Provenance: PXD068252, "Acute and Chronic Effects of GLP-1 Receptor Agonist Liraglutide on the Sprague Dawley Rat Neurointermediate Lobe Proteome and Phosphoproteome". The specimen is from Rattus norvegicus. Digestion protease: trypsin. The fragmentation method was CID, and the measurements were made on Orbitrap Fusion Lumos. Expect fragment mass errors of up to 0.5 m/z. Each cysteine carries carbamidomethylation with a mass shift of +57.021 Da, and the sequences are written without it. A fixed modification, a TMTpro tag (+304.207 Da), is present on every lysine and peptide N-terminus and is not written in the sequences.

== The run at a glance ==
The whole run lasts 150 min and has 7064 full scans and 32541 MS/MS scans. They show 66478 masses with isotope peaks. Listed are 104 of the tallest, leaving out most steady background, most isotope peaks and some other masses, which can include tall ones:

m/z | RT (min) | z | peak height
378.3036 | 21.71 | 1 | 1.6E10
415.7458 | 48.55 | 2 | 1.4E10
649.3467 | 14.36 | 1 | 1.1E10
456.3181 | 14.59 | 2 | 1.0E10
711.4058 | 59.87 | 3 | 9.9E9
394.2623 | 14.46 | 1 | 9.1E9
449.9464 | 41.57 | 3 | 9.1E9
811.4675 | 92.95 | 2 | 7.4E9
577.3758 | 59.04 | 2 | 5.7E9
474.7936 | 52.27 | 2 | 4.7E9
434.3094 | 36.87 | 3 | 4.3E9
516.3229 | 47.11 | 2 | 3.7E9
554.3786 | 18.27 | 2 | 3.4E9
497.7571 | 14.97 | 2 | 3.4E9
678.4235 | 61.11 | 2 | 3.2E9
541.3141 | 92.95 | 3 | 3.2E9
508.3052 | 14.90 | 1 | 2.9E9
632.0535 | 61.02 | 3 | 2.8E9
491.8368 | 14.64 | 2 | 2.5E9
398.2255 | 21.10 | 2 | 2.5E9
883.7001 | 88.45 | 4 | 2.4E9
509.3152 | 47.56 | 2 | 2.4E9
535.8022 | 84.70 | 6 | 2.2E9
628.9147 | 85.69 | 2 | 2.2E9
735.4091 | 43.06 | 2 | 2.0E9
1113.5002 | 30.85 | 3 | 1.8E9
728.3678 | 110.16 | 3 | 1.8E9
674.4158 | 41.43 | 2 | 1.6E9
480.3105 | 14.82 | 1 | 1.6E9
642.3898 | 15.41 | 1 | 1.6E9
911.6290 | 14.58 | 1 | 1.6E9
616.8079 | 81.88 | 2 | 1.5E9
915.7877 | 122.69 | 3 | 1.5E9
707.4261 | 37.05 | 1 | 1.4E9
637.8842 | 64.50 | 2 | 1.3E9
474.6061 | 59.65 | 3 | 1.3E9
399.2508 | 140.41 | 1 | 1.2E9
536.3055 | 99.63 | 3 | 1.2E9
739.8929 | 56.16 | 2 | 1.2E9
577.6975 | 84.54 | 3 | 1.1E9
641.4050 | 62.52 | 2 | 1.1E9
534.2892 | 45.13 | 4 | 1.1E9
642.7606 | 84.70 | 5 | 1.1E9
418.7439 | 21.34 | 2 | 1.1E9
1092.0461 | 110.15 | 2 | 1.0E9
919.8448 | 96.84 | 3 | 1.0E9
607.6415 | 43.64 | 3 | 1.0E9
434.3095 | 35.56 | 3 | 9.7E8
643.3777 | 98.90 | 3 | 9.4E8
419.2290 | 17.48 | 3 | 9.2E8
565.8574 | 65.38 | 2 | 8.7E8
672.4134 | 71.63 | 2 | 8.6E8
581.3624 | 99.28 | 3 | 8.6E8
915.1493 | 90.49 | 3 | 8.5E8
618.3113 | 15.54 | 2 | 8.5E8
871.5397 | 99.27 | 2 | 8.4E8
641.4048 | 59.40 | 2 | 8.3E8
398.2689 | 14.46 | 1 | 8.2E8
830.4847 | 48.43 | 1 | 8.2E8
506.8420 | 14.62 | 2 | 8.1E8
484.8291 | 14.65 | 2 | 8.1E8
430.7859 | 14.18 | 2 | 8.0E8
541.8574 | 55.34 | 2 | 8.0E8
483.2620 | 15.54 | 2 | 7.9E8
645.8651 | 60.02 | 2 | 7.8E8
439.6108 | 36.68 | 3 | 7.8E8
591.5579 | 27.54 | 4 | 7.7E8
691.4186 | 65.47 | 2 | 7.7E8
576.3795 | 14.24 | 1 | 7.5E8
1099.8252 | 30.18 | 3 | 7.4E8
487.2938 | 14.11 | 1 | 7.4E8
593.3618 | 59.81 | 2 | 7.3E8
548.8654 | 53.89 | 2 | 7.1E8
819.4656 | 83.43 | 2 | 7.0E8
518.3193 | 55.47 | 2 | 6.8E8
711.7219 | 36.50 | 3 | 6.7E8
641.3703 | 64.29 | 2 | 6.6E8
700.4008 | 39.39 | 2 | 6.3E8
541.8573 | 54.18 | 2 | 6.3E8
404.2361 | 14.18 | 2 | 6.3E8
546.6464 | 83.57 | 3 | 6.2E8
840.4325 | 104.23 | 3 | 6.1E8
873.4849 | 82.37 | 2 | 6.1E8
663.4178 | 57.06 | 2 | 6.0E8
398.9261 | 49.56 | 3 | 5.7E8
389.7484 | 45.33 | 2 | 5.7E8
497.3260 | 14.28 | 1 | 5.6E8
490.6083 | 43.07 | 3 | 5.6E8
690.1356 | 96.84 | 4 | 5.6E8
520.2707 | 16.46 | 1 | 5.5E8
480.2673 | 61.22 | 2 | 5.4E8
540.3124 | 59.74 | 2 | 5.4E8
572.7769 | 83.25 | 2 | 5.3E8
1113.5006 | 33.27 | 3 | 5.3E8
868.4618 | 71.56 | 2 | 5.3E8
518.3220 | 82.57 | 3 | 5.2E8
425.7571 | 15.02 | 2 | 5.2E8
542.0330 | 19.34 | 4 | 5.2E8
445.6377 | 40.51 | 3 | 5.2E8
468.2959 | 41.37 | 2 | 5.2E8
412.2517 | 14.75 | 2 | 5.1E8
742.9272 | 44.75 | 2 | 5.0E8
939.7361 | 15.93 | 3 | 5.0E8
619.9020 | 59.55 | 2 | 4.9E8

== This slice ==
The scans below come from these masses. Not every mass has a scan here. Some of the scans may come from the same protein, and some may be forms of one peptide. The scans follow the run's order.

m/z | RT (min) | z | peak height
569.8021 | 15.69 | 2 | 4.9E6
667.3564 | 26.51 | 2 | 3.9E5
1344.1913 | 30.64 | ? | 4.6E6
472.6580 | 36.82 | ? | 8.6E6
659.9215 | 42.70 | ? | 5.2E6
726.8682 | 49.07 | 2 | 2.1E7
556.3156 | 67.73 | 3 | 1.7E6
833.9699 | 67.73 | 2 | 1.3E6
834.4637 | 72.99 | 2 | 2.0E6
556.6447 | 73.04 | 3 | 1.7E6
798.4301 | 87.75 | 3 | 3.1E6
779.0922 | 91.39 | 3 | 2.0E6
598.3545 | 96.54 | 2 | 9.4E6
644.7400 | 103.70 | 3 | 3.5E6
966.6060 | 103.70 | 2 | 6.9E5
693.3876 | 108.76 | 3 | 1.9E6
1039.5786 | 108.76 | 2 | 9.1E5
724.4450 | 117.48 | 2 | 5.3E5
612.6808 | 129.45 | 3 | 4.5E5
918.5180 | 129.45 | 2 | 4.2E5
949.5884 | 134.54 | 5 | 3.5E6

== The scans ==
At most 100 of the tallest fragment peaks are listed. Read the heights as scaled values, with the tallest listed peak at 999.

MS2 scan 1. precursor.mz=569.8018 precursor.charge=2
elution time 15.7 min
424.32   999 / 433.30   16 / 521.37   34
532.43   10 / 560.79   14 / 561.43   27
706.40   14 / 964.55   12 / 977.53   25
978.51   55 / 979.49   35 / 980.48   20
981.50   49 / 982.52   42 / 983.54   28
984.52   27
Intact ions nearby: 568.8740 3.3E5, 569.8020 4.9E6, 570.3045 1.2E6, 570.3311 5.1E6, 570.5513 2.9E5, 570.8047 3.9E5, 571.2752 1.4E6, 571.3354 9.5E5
Best candidate: QVNSCAR (0.85)
Identified fragments: 433.30 (b1) | 532.43 (b2) | 964.55 (b6)

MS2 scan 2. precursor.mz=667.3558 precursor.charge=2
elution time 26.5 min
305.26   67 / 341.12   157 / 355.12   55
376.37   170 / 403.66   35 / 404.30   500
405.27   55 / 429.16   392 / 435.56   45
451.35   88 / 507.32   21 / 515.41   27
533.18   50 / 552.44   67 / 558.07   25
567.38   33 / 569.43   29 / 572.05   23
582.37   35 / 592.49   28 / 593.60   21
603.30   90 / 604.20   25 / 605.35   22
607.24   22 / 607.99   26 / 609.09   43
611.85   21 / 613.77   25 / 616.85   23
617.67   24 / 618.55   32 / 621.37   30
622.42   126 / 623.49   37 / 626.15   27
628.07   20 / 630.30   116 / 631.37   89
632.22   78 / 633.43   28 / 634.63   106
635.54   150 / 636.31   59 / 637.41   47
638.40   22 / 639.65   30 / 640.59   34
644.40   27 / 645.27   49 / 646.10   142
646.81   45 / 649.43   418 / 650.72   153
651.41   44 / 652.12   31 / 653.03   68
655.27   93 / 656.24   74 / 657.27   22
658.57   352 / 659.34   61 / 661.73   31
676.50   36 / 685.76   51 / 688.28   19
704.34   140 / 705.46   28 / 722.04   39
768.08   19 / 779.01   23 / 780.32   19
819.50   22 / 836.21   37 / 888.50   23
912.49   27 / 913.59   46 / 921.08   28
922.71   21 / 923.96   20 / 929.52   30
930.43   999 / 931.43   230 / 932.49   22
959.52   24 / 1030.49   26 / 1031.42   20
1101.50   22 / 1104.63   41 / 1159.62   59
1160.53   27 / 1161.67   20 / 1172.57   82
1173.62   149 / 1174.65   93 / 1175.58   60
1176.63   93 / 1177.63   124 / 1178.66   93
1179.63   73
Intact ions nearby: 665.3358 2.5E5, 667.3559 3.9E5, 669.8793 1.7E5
Best candidate: VPEGNSAAER (0.98)
Identified fragments: 376.37 (a1) | 404.30 (b1) | 405.27 (b1 isotope) | 429.16 (y4-NH3) | 533.18 (y5) | 630.30 (b3) | 658.57 (prec-H2O²⁺) | 704.34 (y7) | 705.46 (y7 isotope) | 888.50 (b6) | 912.49 (y9-H2O) | 930.43 (y9) | 931.43 (y9 isotope) | 959.52 (b7) | 1030.49 (b8) | 1031.42 (b8 isotope) | 1159.62 (b9) | 1160.53 (b9 isotope)

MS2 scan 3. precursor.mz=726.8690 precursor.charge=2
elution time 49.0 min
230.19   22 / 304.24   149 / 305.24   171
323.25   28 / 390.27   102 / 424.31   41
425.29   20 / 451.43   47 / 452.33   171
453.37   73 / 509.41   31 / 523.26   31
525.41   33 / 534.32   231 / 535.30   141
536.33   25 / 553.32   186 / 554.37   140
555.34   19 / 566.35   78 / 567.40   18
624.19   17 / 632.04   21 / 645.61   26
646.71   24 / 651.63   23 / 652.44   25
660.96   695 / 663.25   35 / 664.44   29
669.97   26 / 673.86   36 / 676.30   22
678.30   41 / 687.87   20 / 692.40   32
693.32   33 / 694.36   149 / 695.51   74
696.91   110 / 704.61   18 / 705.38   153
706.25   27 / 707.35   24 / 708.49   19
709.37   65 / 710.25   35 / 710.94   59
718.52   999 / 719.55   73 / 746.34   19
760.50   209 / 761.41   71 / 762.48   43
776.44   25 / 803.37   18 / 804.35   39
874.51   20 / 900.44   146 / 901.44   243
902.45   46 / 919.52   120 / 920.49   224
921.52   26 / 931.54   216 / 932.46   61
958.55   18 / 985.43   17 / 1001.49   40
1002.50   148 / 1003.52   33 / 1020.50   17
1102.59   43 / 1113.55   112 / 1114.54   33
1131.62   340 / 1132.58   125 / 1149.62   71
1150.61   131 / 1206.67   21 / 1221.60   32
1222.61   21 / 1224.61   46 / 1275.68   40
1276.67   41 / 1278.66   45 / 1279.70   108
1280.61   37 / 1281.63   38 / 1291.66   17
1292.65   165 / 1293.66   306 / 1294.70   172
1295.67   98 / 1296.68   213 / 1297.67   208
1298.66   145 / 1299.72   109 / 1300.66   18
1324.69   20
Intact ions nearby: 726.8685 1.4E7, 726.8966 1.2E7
Best candidate: FTPGPDTEER (0.99)
Identified fragments: 304.24 (y2) | 424.31 (a1) | 452.33 (b1) | 525.41 (a2) | 534.32 (y4) | 553.32 (b2) | 804.35 (b5) | 900.44 (y8) | 901.44 (b6-H2O) | 902.45 (b6-H2O isotope) | 919.52 (b6) | 1001.49 (y9) | 1002.50 (b7-H2O) | 1003.52 (b7-H2O isotope) | 1131.62 (b8-H2O) | 1132.58 (b8-H2O isotope) | 1149.62 (b8) | 1278.66 (b9)

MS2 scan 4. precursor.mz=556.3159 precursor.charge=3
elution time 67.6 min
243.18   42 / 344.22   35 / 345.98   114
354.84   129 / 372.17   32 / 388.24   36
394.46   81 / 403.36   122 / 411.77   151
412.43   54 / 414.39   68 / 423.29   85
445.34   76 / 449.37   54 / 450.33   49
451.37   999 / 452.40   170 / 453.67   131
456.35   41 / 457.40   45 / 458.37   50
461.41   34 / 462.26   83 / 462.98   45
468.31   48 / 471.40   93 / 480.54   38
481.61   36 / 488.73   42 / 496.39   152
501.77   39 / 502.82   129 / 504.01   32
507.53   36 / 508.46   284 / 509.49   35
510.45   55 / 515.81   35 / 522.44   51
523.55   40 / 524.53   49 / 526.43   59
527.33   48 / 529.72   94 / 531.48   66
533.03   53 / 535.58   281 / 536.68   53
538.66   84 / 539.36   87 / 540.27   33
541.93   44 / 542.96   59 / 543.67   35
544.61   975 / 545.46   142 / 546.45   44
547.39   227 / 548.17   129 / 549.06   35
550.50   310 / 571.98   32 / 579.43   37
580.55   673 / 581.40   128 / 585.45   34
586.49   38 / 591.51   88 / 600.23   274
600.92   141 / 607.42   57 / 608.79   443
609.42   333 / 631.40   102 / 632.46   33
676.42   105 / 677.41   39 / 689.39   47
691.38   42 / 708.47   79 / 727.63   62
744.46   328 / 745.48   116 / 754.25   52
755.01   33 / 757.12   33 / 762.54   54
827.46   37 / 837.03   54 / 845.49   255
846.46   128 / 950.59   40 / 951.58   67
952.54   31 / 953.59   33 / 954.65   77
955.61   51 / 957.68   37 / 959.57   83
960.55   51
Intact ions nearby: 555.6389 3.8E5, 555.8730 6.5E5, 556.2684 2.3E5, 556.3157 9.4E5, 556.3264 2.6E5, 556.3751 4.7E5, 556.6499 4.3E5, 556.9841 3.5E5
Best candidate: YYLTNQEK (0.99)
Identified fragments: 354.84 (y3²⁺) | 411.77 (y4²⁺) | 423.29 (b4²⁺) | 451.37 (y1) | 452.40 (y1 isotope) | 462.26 (y5²⁺) | 468.31 (b1) | 471.40 (b5-H2O²⁺) | 535.58 (b6-H2O²⁺) | 544.61 (b6²⁺) | 550.50 (prec-H2O³⁺) | 580.55 (y2) | 581.40 (y2 isotope) | 591.51 (y7-H2O²⁺) | 600.23 (y7²⁺ or b7-H2O²⁺) | 608.79 (b7²⁺) | 631.40 (b2) | 632.46 (b2 isotope) | 708.47 (y3) | 744.46 (b3) | 745.48 (b3 isotope) | 845.49 (b4) | 846.46 (b4 isotope) | 959.57 (b5) | 960.55 (b5 isotope)

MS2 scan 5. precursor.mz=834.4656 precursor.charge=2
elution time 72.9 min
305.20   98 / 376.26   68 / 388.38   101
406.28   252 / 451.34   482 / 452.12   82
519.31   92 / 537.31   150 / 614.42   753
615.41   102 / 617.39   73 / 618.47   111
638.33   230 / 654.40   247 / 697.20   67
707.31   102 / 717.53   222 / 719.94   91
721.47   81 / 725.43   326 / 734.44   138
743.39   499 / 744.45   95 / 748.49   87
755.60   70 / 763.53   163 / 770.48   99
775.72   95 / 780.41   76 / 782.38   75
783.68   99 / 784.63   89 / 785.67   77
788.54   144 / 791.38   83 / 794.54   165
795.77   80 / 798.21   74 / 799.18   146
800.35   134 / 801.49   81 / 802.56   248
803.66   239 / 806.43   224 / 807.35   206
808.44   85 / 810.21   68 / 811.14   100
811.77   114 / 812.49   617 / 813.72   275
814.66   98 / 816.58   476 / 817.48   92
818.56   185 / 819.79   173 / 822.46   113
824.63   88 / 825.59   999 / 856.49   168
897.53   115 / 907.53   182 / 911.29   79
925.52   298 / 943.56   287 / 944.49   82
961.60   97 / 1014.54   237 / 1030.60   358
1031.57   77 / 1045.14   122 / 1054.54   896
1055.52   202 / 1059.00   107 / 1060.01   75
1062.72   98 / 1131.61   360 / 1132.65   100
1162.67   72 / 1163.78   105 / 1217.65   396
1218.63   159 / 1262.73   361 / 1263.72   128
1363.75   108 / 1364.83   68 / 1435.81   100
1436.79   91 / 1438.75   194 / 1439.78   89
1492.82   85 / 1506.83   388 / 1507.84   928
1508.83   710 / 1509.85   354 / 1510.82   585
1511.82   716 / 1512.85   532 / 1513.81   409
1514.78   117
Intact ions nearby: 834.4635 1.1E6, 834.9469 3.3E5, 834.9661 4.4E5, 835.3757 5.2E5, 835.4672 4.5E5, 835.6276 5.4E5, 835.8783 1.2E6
Best candidate: TMTSSLEYK (0.99)
Identified fragments: 406.28 (b1) | 451.34 (y1) | 519.31 (b2-H2O) | 537.31 (b2) | 614.42 (y2) | 615.41 (y2 isotope) | 638.33 (b3) | 707.31 (b4-H2O) | 725.43 (b4) | 743.39 (y3) | 744.45 (y3 isotope) | 812.49 (b5) | 825.59 (prec-H2O²⁺) | 856.49 (y4) | 897.53 (a6) | 907.53 (b6-H2O) | 925.52 (b6) | 943.56 (y5) | 944.49 (y5 isotope) | 1030.60 (y6) | 1031.57 (y6 isotope) | 1054.54 (b7) | 1055.52 (b7 isotope) | 1131.61 (y7) | 1132.65 (y7 isotope) | 1217.65 (b8) | 1218.63 (b8 isotope) | 1262.73 (y8) | 1263.72 (y8 isotope)

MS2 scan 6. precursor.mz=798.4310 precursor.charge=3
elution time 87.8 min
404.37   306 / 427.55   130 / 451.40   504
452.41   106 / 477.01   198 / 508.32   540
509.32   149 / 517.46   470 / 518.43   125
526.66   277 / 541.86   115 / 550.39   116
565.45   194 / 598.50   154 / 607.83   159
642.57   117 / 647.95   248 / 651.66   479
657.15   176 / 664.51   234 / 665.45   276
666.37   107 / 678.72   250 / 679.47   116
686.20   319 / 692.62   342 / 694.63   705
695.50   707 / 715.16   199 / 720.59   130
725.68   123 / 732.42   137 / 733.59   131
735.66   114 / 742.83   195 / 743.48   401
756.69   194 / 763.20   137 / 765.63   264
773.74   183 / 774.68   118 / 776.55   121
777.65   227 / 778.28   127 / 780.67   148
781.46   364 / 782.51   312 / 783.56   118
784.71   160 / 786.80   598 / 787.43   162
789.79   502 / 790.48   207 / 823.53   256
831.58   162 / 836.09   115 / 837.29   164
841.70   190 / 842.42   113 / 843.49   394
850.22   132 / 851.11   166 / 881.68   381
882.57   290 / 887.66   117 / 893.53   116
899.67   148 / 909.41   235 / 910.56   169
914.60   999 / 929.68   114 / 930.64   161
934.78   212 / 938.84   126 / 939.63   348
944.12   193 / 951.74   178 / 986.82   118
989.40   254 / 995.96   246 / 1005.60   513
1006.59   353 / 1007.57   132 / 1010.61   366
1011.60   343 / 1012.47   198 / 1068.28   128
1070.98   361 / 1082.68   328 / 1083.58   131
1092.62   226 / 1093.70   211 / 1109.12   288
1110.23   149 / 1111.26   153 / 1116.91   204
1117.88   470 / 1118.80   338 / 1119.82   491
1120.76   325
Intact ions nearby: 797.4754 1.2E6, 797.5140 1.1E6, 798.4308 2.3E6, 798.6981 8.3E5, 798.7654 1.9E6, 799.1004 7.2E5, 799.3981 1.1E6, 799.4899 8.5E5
Best candidate: VIPEFDSPGHTQSWGK (0.99)
Identified fragments: 404.37 (b1) | 451.40 (y1) | 452.41 (y1 isotope) | 508.32 (y2) | 509.32 (y2 isotope) | 517.46 (b2) | 518.43 (b2 isotope) | 651.66 (y9²⁺) | 692.62 (b10²⁺) | 694.63 (y3 or y10²⁺) | 743.48 (b4) | 781.46 (y4) | 1005.60 (b6) | 1006.59 (b6 isotope) | 1010.61 (y6) | 1092.62 (b7)

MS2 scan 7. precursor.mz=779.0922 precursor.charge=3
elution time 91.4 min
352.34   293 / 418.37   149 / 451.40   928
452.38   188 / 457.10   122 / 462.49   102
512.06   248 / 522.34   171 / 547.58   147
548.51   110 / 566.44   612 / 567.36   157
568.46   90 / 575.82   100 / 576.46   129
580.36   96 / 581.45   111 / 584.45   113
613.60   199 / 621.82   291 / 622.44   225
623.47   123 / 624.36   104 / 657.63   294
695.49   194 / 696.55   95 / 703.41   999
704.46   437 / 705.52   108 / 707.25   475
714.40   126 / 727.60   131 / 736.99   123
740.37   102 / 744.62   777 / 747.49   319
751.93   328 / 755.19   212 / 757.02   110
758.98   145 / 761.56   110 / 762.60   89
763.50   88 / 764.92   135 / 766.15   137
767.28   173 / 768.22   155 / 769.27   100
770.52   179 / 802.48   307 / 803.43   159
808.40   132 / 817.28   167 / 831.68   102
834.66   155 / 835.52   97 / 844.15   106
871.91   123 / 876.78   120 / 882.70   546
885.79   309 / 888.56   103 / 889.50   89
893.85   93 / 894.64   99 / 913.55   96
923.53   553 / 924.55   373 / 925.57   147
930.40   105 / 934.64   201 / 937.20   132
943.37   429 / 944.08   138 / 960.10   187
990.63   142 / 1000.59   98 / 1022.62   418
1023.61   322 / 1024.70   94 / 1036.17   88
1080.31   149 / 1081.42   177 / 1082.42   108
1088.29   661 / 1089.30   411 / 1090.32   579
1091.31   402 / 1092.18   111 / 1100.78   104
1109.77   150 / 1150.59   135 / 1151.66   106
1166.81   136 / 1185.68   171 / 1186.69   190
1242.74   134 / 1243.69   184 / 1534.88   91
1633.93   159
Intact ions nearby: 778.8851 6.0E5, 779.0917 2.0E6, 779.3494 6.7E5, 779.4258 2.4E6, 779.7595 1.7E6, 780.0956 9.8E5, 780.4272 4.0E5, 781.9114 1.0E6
Best candidate: LYNLDVYGYQVHDK (0.99)
Identified fragments: 352.34 (y3²⁺) | 418.37 (b1) | 451.40 (y1) | 452.38 (y1 isotope) | 566.44 (y2) | 567.36 (y2 isotope) | 575.82 (y7²⁺) | 581.45 (b2) | 584.45 (b7-H2O²⁺) | 621.82 (b8²⁺) | 657.63 (y8²⁺) | 695.49 (b3) | 696.55 (b3 isotope) | 703.41 (y3) | 704.46 (y3 isotope) | 707.25 (y9²⁺) | 802.48 (y4) | 803.43 (y4 isotope) | 885.79 (b12²⁺) | 913.55 (y5-NH3) | 923.53 (b5) | 924.55 (b5 isotope) | 930.40 (y5) | 943.37 (b13²⁺) | 1022.62 (b6) | 1023.61 (b6 isotope) | 1150.59 (y7) | 1151.66 (y7 isotope) | 1185.68 (b7) | 1242.74 (b8)

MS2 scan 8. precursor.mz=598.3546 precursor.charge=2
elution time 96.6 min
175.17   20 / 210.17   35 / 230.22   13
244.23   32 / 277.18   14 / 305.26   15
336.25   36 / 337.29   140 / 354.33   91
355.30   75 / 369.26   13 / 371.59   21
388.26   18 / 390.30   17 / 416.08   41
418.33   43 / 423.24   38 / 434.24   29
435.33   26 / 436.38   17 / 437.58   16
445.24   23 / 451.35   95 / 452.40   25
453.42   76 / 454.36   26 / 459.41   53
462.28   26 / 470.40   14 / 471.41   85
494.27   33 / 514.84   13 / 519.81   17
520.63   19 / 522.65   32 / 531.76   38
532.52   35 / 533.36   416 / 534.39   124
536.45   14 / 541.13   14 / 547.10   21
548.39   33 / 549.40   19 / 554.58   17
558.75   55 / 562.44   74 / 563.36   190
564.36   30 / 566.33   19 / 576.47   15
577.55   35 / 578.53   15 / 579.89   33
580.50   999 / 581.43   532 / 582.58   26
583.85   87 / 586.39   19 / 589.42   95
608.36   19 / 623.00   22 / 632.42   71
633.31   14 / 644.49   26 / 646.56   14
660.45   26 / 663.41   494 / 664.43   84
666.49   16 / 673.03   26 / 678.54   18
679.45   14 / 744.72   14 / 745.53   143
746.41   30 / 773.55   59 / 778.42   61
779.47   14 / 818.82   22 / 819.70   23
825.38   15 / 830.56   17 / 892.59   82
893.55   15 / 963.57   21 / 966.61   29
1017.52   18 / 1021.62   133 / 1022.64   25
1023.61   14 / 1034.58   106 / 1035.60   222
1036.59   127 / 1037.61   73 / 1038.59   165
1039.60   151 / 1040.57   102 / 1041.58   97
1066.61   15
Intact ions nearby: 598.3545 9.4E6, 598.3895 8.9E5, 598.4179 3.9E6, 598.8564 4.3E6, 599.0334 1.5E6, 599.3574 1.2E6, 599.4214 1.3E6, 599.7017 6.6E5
Best candidate: LDVLFER (0.85)
Identified fragments: 418.33 (b1) | 434.24 (y3-NH3) | 451.35 (y3) | 452.40 (y3 isotope) | 533.36 (b2) | 534.39 (b2 isotope) | 589.42 (prec-H2O²⁺) | 632.42 (b3) | 633.31 (b3 isotope) | 663.41 (y5) | 664.43 (y5 isotope) | 745.53 (b4) | 746.41 (b4 isotope) | 778.42 (y6) | 779.47 (y6 isotope) | 892.59 (b5) | 893.55 (b5 isotope) | 1021.62 (b6) | 1022.64 (b6 isotope)

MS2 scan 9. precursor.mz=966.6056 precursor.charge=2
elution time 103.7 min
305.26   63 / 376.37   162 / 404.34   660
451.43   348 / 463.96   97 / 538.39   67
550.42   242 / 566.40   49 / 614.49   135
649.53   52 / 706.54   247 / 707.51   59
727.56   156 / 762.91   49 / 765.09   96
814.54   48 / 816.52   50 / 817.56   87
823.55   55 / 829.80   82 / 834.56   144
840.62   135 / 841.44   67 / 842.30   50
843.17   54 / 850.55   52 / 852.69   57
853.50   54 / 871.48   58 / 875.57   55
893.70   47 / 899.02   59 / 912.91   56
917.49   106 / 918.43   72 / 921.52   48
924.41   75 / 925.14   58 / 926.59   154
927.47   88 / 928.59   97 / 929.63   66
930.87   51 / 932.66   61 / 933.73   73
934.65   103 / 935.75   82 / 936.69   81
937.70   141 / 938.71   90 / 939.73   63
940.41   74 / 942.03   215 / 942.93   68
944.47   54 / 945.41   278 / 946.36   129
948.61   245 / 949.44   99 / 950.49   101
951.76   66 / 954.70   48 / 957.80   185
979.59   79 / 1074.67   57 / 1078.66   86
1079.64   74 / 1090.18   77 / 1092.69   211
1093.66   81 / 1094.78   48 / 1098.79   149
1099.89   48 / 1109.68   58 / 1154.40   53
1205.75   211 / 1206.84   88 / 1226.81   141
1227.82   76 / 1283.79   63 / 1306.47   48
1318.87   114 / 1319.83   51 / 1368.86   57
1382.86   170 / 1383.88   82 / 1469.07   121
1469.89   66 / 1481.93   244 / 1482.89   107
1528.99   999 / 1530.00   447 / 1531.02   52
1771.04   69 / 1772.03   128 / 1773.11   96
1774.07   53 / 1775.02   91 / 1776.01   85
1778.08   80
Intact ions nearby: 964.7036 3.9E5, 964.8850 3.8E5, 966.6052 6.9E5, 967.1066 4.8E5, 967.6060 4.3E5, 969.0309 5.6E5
Best candidate: VPLLLEEQGVVK (0.99)
Identified fragments: 376.37 (a1) | 404.34 (b1) | 451.43 (y1) | 550.42 (y2) | 614.49 (b3) | 649.53 (y3) | 706.54 (y4) | 707.51 (y4 isotope) | 727.56 (b4) | 765.09 (y11²⁺) | 816.52 (y5-H2O) | 817.56 (y5-NH3) | 834.56 (y5) | 840.62 (b5) | 841.44 (b5 isotope) | 951.76 (b6-H2O) | 957.80 (prec-H2O²⁺) | 1074.67 (y7-H2O) | 1092.69 (y7) | 1093.66 (y7 isotope) | 1098.79 (b7) | 1099.89 (b7 isotope) | 1205.75 (y8) | 1206.84 (y8 isotope) | 1226.81 (b8) | 1227.82 (b8 isotope) | 1283.79 (b9) | 1318.87 (y9) | 1319.83 (y9 isotope) | 1382.86 (b10) | 1383.88 (b10 isotope) | 1481.93 (b11) | 1482.89 (b11 isotope) | 1528.99 (y11) | 1530.00 (y11 isotope)

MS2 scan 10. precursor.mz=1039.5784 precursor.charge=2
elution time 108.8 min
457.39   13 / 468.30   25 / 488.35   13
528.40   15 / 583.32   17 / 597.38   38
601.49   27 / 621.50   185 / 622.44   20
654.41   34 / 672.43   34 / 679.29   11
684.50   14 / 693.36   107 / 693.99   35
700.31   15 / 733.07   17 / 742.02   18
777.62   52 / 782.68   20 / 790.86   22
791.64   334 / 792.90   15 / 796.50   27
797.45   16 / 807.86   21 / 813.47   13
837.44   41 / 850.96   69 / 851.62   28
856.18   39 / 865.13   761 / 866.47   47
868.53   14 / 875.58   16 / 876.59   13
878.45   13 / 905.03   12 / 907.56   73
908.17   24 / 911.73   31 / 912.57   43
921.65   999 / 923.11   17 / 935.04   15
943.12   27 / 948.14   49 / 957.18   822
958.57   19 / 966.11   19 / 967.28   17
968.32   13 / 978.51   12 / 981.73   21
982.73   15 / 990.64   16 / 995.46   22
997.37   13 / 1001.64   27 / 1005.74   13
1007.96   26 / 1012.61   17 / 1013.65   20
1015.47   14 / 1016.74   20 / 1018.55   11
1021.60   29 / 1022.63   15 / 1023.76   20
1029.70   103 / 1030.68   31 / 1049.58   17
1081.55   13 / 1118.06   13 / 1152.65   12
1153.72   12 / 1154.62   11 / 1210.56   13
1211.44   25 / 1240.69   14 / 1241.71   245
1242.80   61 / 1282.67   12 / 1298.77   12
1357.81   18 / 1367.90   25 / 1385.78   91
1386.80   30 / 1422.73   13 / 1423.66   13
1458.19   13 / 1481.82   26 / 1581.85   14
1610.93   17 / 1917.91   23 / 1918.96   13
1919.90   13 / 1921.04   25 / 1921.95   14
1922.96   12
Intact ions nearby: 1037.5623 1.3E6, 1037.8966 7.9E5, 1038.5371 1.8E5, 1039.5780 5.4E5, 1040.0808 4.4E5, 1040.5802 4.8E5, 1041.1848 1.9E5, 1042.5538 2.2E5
Best candidate: YEKPDGSPVFIAF (0.99)
Identified fragments: 468.30 (b1) | 597.38 (b2) | 693.36 (y6) | 791.64 (b9²⁺) | 837.44 (y8) | 865.13 (b10²⁺) | 921.65 (b11²⁺) | 957.18 (b12²⁺) | 1001.64 (a3) | 1029.70 (b3) | 1241.71 (b5) | 1242.80 (b5 isotope) | 1367.90 (b7-H2O) | 1385.78 (b7) | 1386.80 (b7 isotope) | 1481.82 (y11)

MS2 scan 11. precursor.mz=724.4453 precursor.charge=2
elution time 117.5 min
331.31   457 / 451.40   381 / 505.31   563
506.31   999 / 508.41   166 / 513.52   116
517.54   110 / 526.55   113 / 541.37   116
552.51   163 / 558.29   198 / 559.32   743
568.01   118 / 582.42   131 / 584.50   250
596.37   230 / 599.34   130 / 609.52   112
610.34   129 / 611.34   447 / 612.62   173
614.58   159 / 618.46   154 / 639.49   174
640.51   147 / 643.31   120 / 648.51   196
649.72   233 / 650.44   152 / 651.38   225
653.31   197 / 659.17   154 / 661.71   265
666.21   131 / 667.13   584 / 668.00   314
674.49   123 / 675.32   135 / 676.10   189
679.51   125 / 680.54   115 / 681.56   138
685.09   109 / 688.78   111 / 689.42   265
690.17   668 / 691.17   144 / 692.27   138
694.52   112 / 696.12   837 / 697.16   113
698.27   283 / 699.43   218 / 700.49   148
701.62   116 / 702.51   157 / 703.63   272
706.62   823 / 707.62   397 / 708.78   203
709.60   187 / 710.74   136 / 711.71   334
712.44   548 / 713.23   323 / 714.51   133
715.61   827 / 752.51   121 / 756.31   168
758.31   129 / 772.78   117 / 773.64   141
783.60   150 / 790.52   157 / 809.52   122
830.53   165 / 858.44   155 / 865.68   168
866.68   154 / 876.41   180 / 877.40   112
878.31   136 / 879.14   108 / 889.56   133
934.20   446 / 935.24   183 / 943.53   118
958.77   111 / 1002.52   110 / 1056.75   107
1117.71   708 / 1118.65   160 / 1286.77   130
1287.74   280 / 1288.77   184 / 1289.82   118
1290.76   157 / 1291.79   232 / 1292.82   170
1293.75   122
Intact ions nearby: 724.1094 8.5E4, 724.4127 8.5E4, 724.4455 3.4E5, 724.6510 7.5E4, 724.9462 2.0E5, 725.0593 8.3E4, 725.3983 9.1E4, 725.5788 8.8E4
Best candidate: SLLASLLDGVR (0.75)
Identified fragments: 331.31 (y3) | 505.31 (b2) | 559.32 (y5) | 618.46 (b3) | 689.42 (b4) | 715.61 (prec-H2O²⁺) | 830.53 (y8) | 889.56 (b6) | 943.53 (y9) | 1056.75 (y10) | 1117.71 (b8) | 1118.65 (b8 isotope)

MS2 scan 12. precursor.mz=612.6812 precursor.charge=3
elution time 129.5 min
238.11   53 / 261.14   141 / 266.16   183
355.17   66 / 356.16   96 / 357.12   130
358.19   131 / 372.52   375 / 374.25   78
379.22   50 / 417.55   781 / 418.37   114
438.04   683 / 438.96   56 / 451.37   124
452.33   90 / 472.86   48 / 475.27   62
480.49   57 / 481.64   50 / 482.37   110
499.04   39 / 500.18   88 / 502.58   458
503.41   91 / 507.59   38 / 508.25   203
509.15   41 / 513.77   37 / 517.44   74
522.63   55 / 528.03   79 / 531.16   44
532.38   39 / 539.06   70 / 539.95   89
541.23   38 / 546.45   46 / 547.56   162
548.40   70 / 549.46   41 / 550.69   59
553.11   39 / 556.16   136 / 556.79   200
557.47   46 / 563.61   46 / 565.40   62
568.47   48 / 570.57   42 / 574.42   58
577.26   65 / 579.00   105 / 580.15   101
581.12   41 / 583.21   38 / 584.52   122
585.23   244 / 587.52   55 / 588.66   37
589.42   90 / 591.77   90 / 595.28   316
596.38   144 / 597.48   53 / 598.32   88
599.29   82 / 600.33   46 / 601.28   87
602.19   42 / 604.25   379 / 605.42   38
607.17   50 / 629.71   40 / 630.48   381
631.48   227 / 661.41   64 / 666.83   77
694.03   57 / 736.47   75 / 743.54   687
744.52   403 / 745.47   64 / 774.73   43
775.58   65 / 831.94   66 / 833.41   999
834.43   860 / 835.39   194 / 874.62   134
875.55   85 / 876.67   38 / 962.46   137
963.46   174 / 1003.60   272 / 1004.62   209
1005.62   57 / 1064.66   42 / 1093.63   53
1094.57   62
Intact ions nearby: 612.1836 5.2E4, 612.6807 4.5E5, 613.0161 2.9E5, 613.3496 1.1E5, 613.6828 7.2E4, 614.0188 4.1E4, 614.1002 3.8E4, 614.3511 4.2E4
Best candidate: LVILMEPFDDALR (0.99)
Identified fragments: 372.52 (b4²⁺) | 417.55 (y7²⁺) | 438.04 (b5²⁺) | 502.58 (b6²⁺) | 517.44 (b2) | 547.56 (y9²⁺) | 589.42 (y5) | 604.25 (y10²⁺) | 630.48 (b3) | 736.47 (y6) | 743.54 (b4) | 744.52 (b4 isotope) | 833.41 (y7) | 874.62 (b5) | 875.55 (b5 isotope) | 962.46 (y8) | 1003.60 (b6) | 1004.62 (b6 isotope) | 1093.63 (y9)

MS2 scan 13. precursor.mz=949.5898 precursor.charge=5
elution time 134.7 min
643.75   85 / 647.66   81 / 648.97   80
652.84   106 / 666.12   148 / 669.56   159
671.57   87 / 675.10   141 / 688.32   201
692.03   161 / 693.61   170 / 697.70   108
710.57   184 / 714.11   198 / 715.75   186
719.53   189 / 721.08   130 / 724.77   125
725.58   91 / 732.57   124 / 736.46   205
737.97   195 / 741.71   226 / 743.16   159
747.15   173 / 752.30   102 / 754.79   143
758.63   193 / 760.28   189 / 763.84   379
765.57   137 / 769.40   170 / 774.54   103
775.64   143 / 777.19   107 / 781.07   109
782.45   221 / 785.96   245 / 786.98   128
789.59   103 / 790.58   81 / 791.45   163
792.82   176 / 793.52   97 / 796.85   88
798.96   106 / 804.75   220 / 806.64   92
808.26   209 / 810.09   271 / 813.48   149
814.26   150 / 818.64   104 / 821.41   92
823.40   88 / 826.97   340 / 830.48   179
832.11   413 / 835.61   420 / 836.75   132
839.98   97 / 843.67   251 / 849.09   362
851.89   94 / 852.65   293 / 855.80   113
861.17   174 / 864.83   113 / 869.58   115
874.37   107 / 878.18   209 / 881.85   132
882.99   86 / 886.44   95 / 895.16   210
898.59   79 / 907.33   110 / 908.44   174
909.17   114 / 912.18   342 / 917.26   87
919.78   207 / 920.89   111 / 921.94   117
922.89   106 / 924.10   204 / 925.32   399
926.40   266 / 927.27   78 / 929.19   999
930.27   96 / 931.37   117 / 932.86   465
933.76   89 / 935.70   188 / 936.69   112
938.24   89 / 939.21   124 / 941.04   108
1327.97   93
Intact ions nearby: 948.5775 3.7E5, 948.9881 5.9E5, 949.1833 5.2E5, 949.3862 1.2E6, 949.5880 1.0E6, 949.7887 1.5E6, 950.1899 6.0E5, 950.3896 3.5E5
Best candidate: no confident match

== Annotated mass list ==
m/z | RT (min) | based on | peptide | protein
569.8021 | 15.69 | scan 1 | QVNSCAR | Col28a1
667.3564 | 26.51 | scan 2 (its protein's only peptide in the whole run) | VPEGNSAAER | Ogfod3 (rests on one peptide)
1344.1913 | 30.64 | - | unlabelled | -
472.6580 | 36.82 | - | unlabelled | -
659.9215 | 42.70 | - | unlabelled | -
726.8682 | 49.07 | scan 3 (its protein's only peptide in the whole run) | FTPGPDTEER | Thtpa (rests on one peptide)
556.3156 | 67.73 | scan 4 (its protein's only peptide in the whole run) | YYLTNQEK | Pik3c3 (rests on one peptide)
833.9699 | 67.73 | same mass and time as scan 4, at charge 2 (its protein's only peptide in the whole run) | YYLTNQEK | Pik3c3 (rests on one peptide)
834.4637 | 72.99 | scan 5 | TMTSSLEYK | Alcam
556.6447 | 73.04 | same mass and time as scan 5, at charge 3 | TMTSSLEYK | Alcam
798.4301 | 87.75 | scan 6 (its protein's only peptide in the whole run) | VIPEFDSPGHTQSWGK | Hexb (rests on one peptide)
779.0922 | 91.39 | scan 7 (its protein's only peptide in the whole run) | LYNLDVYGYQVHDK | Ganc (rests on one peptide)
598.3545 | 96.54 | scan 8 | LDVLFER | Col28a1
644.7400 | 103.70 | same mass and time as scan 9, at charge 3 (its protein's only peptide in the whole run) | VPLLLEEQGVVK | Ctps2 (rests on one peptide)
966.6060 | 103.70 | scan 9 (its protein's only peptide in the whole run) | VPLLLEEQGVVK | Ctps2 (rests on one peptide)
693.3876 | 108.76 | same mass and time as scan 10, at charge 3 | YEKPDGSPVFIAF | Alcam
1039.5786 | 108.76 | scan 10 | YEKPDGSPVFIAF | Alcam
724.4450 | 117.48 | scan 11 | SLLASLLDGVR (uncertain) | Dnajc13, if the peptide is right
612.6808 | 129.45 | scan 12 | LVILMEPFDDALR | Acsl6
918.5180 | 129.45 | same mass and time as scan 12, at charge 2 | LVILMEPFDDALR | Acsl6
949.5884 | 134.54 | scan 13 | unlabelled | -

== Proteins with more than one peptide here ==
- Scans 1 and 8: 2 peptides of Collagen alpha-1(XXVIII) chain (Col28a1, D3ZN64). These scans cover residues 227-233 and 1109-1115 of its 1141 residues.
- Scans 5 and 10: 2 peptides of CD166 antigen (Alcam, O35112). These scans cover residues 58-70 and 200-208 of its 583 residues.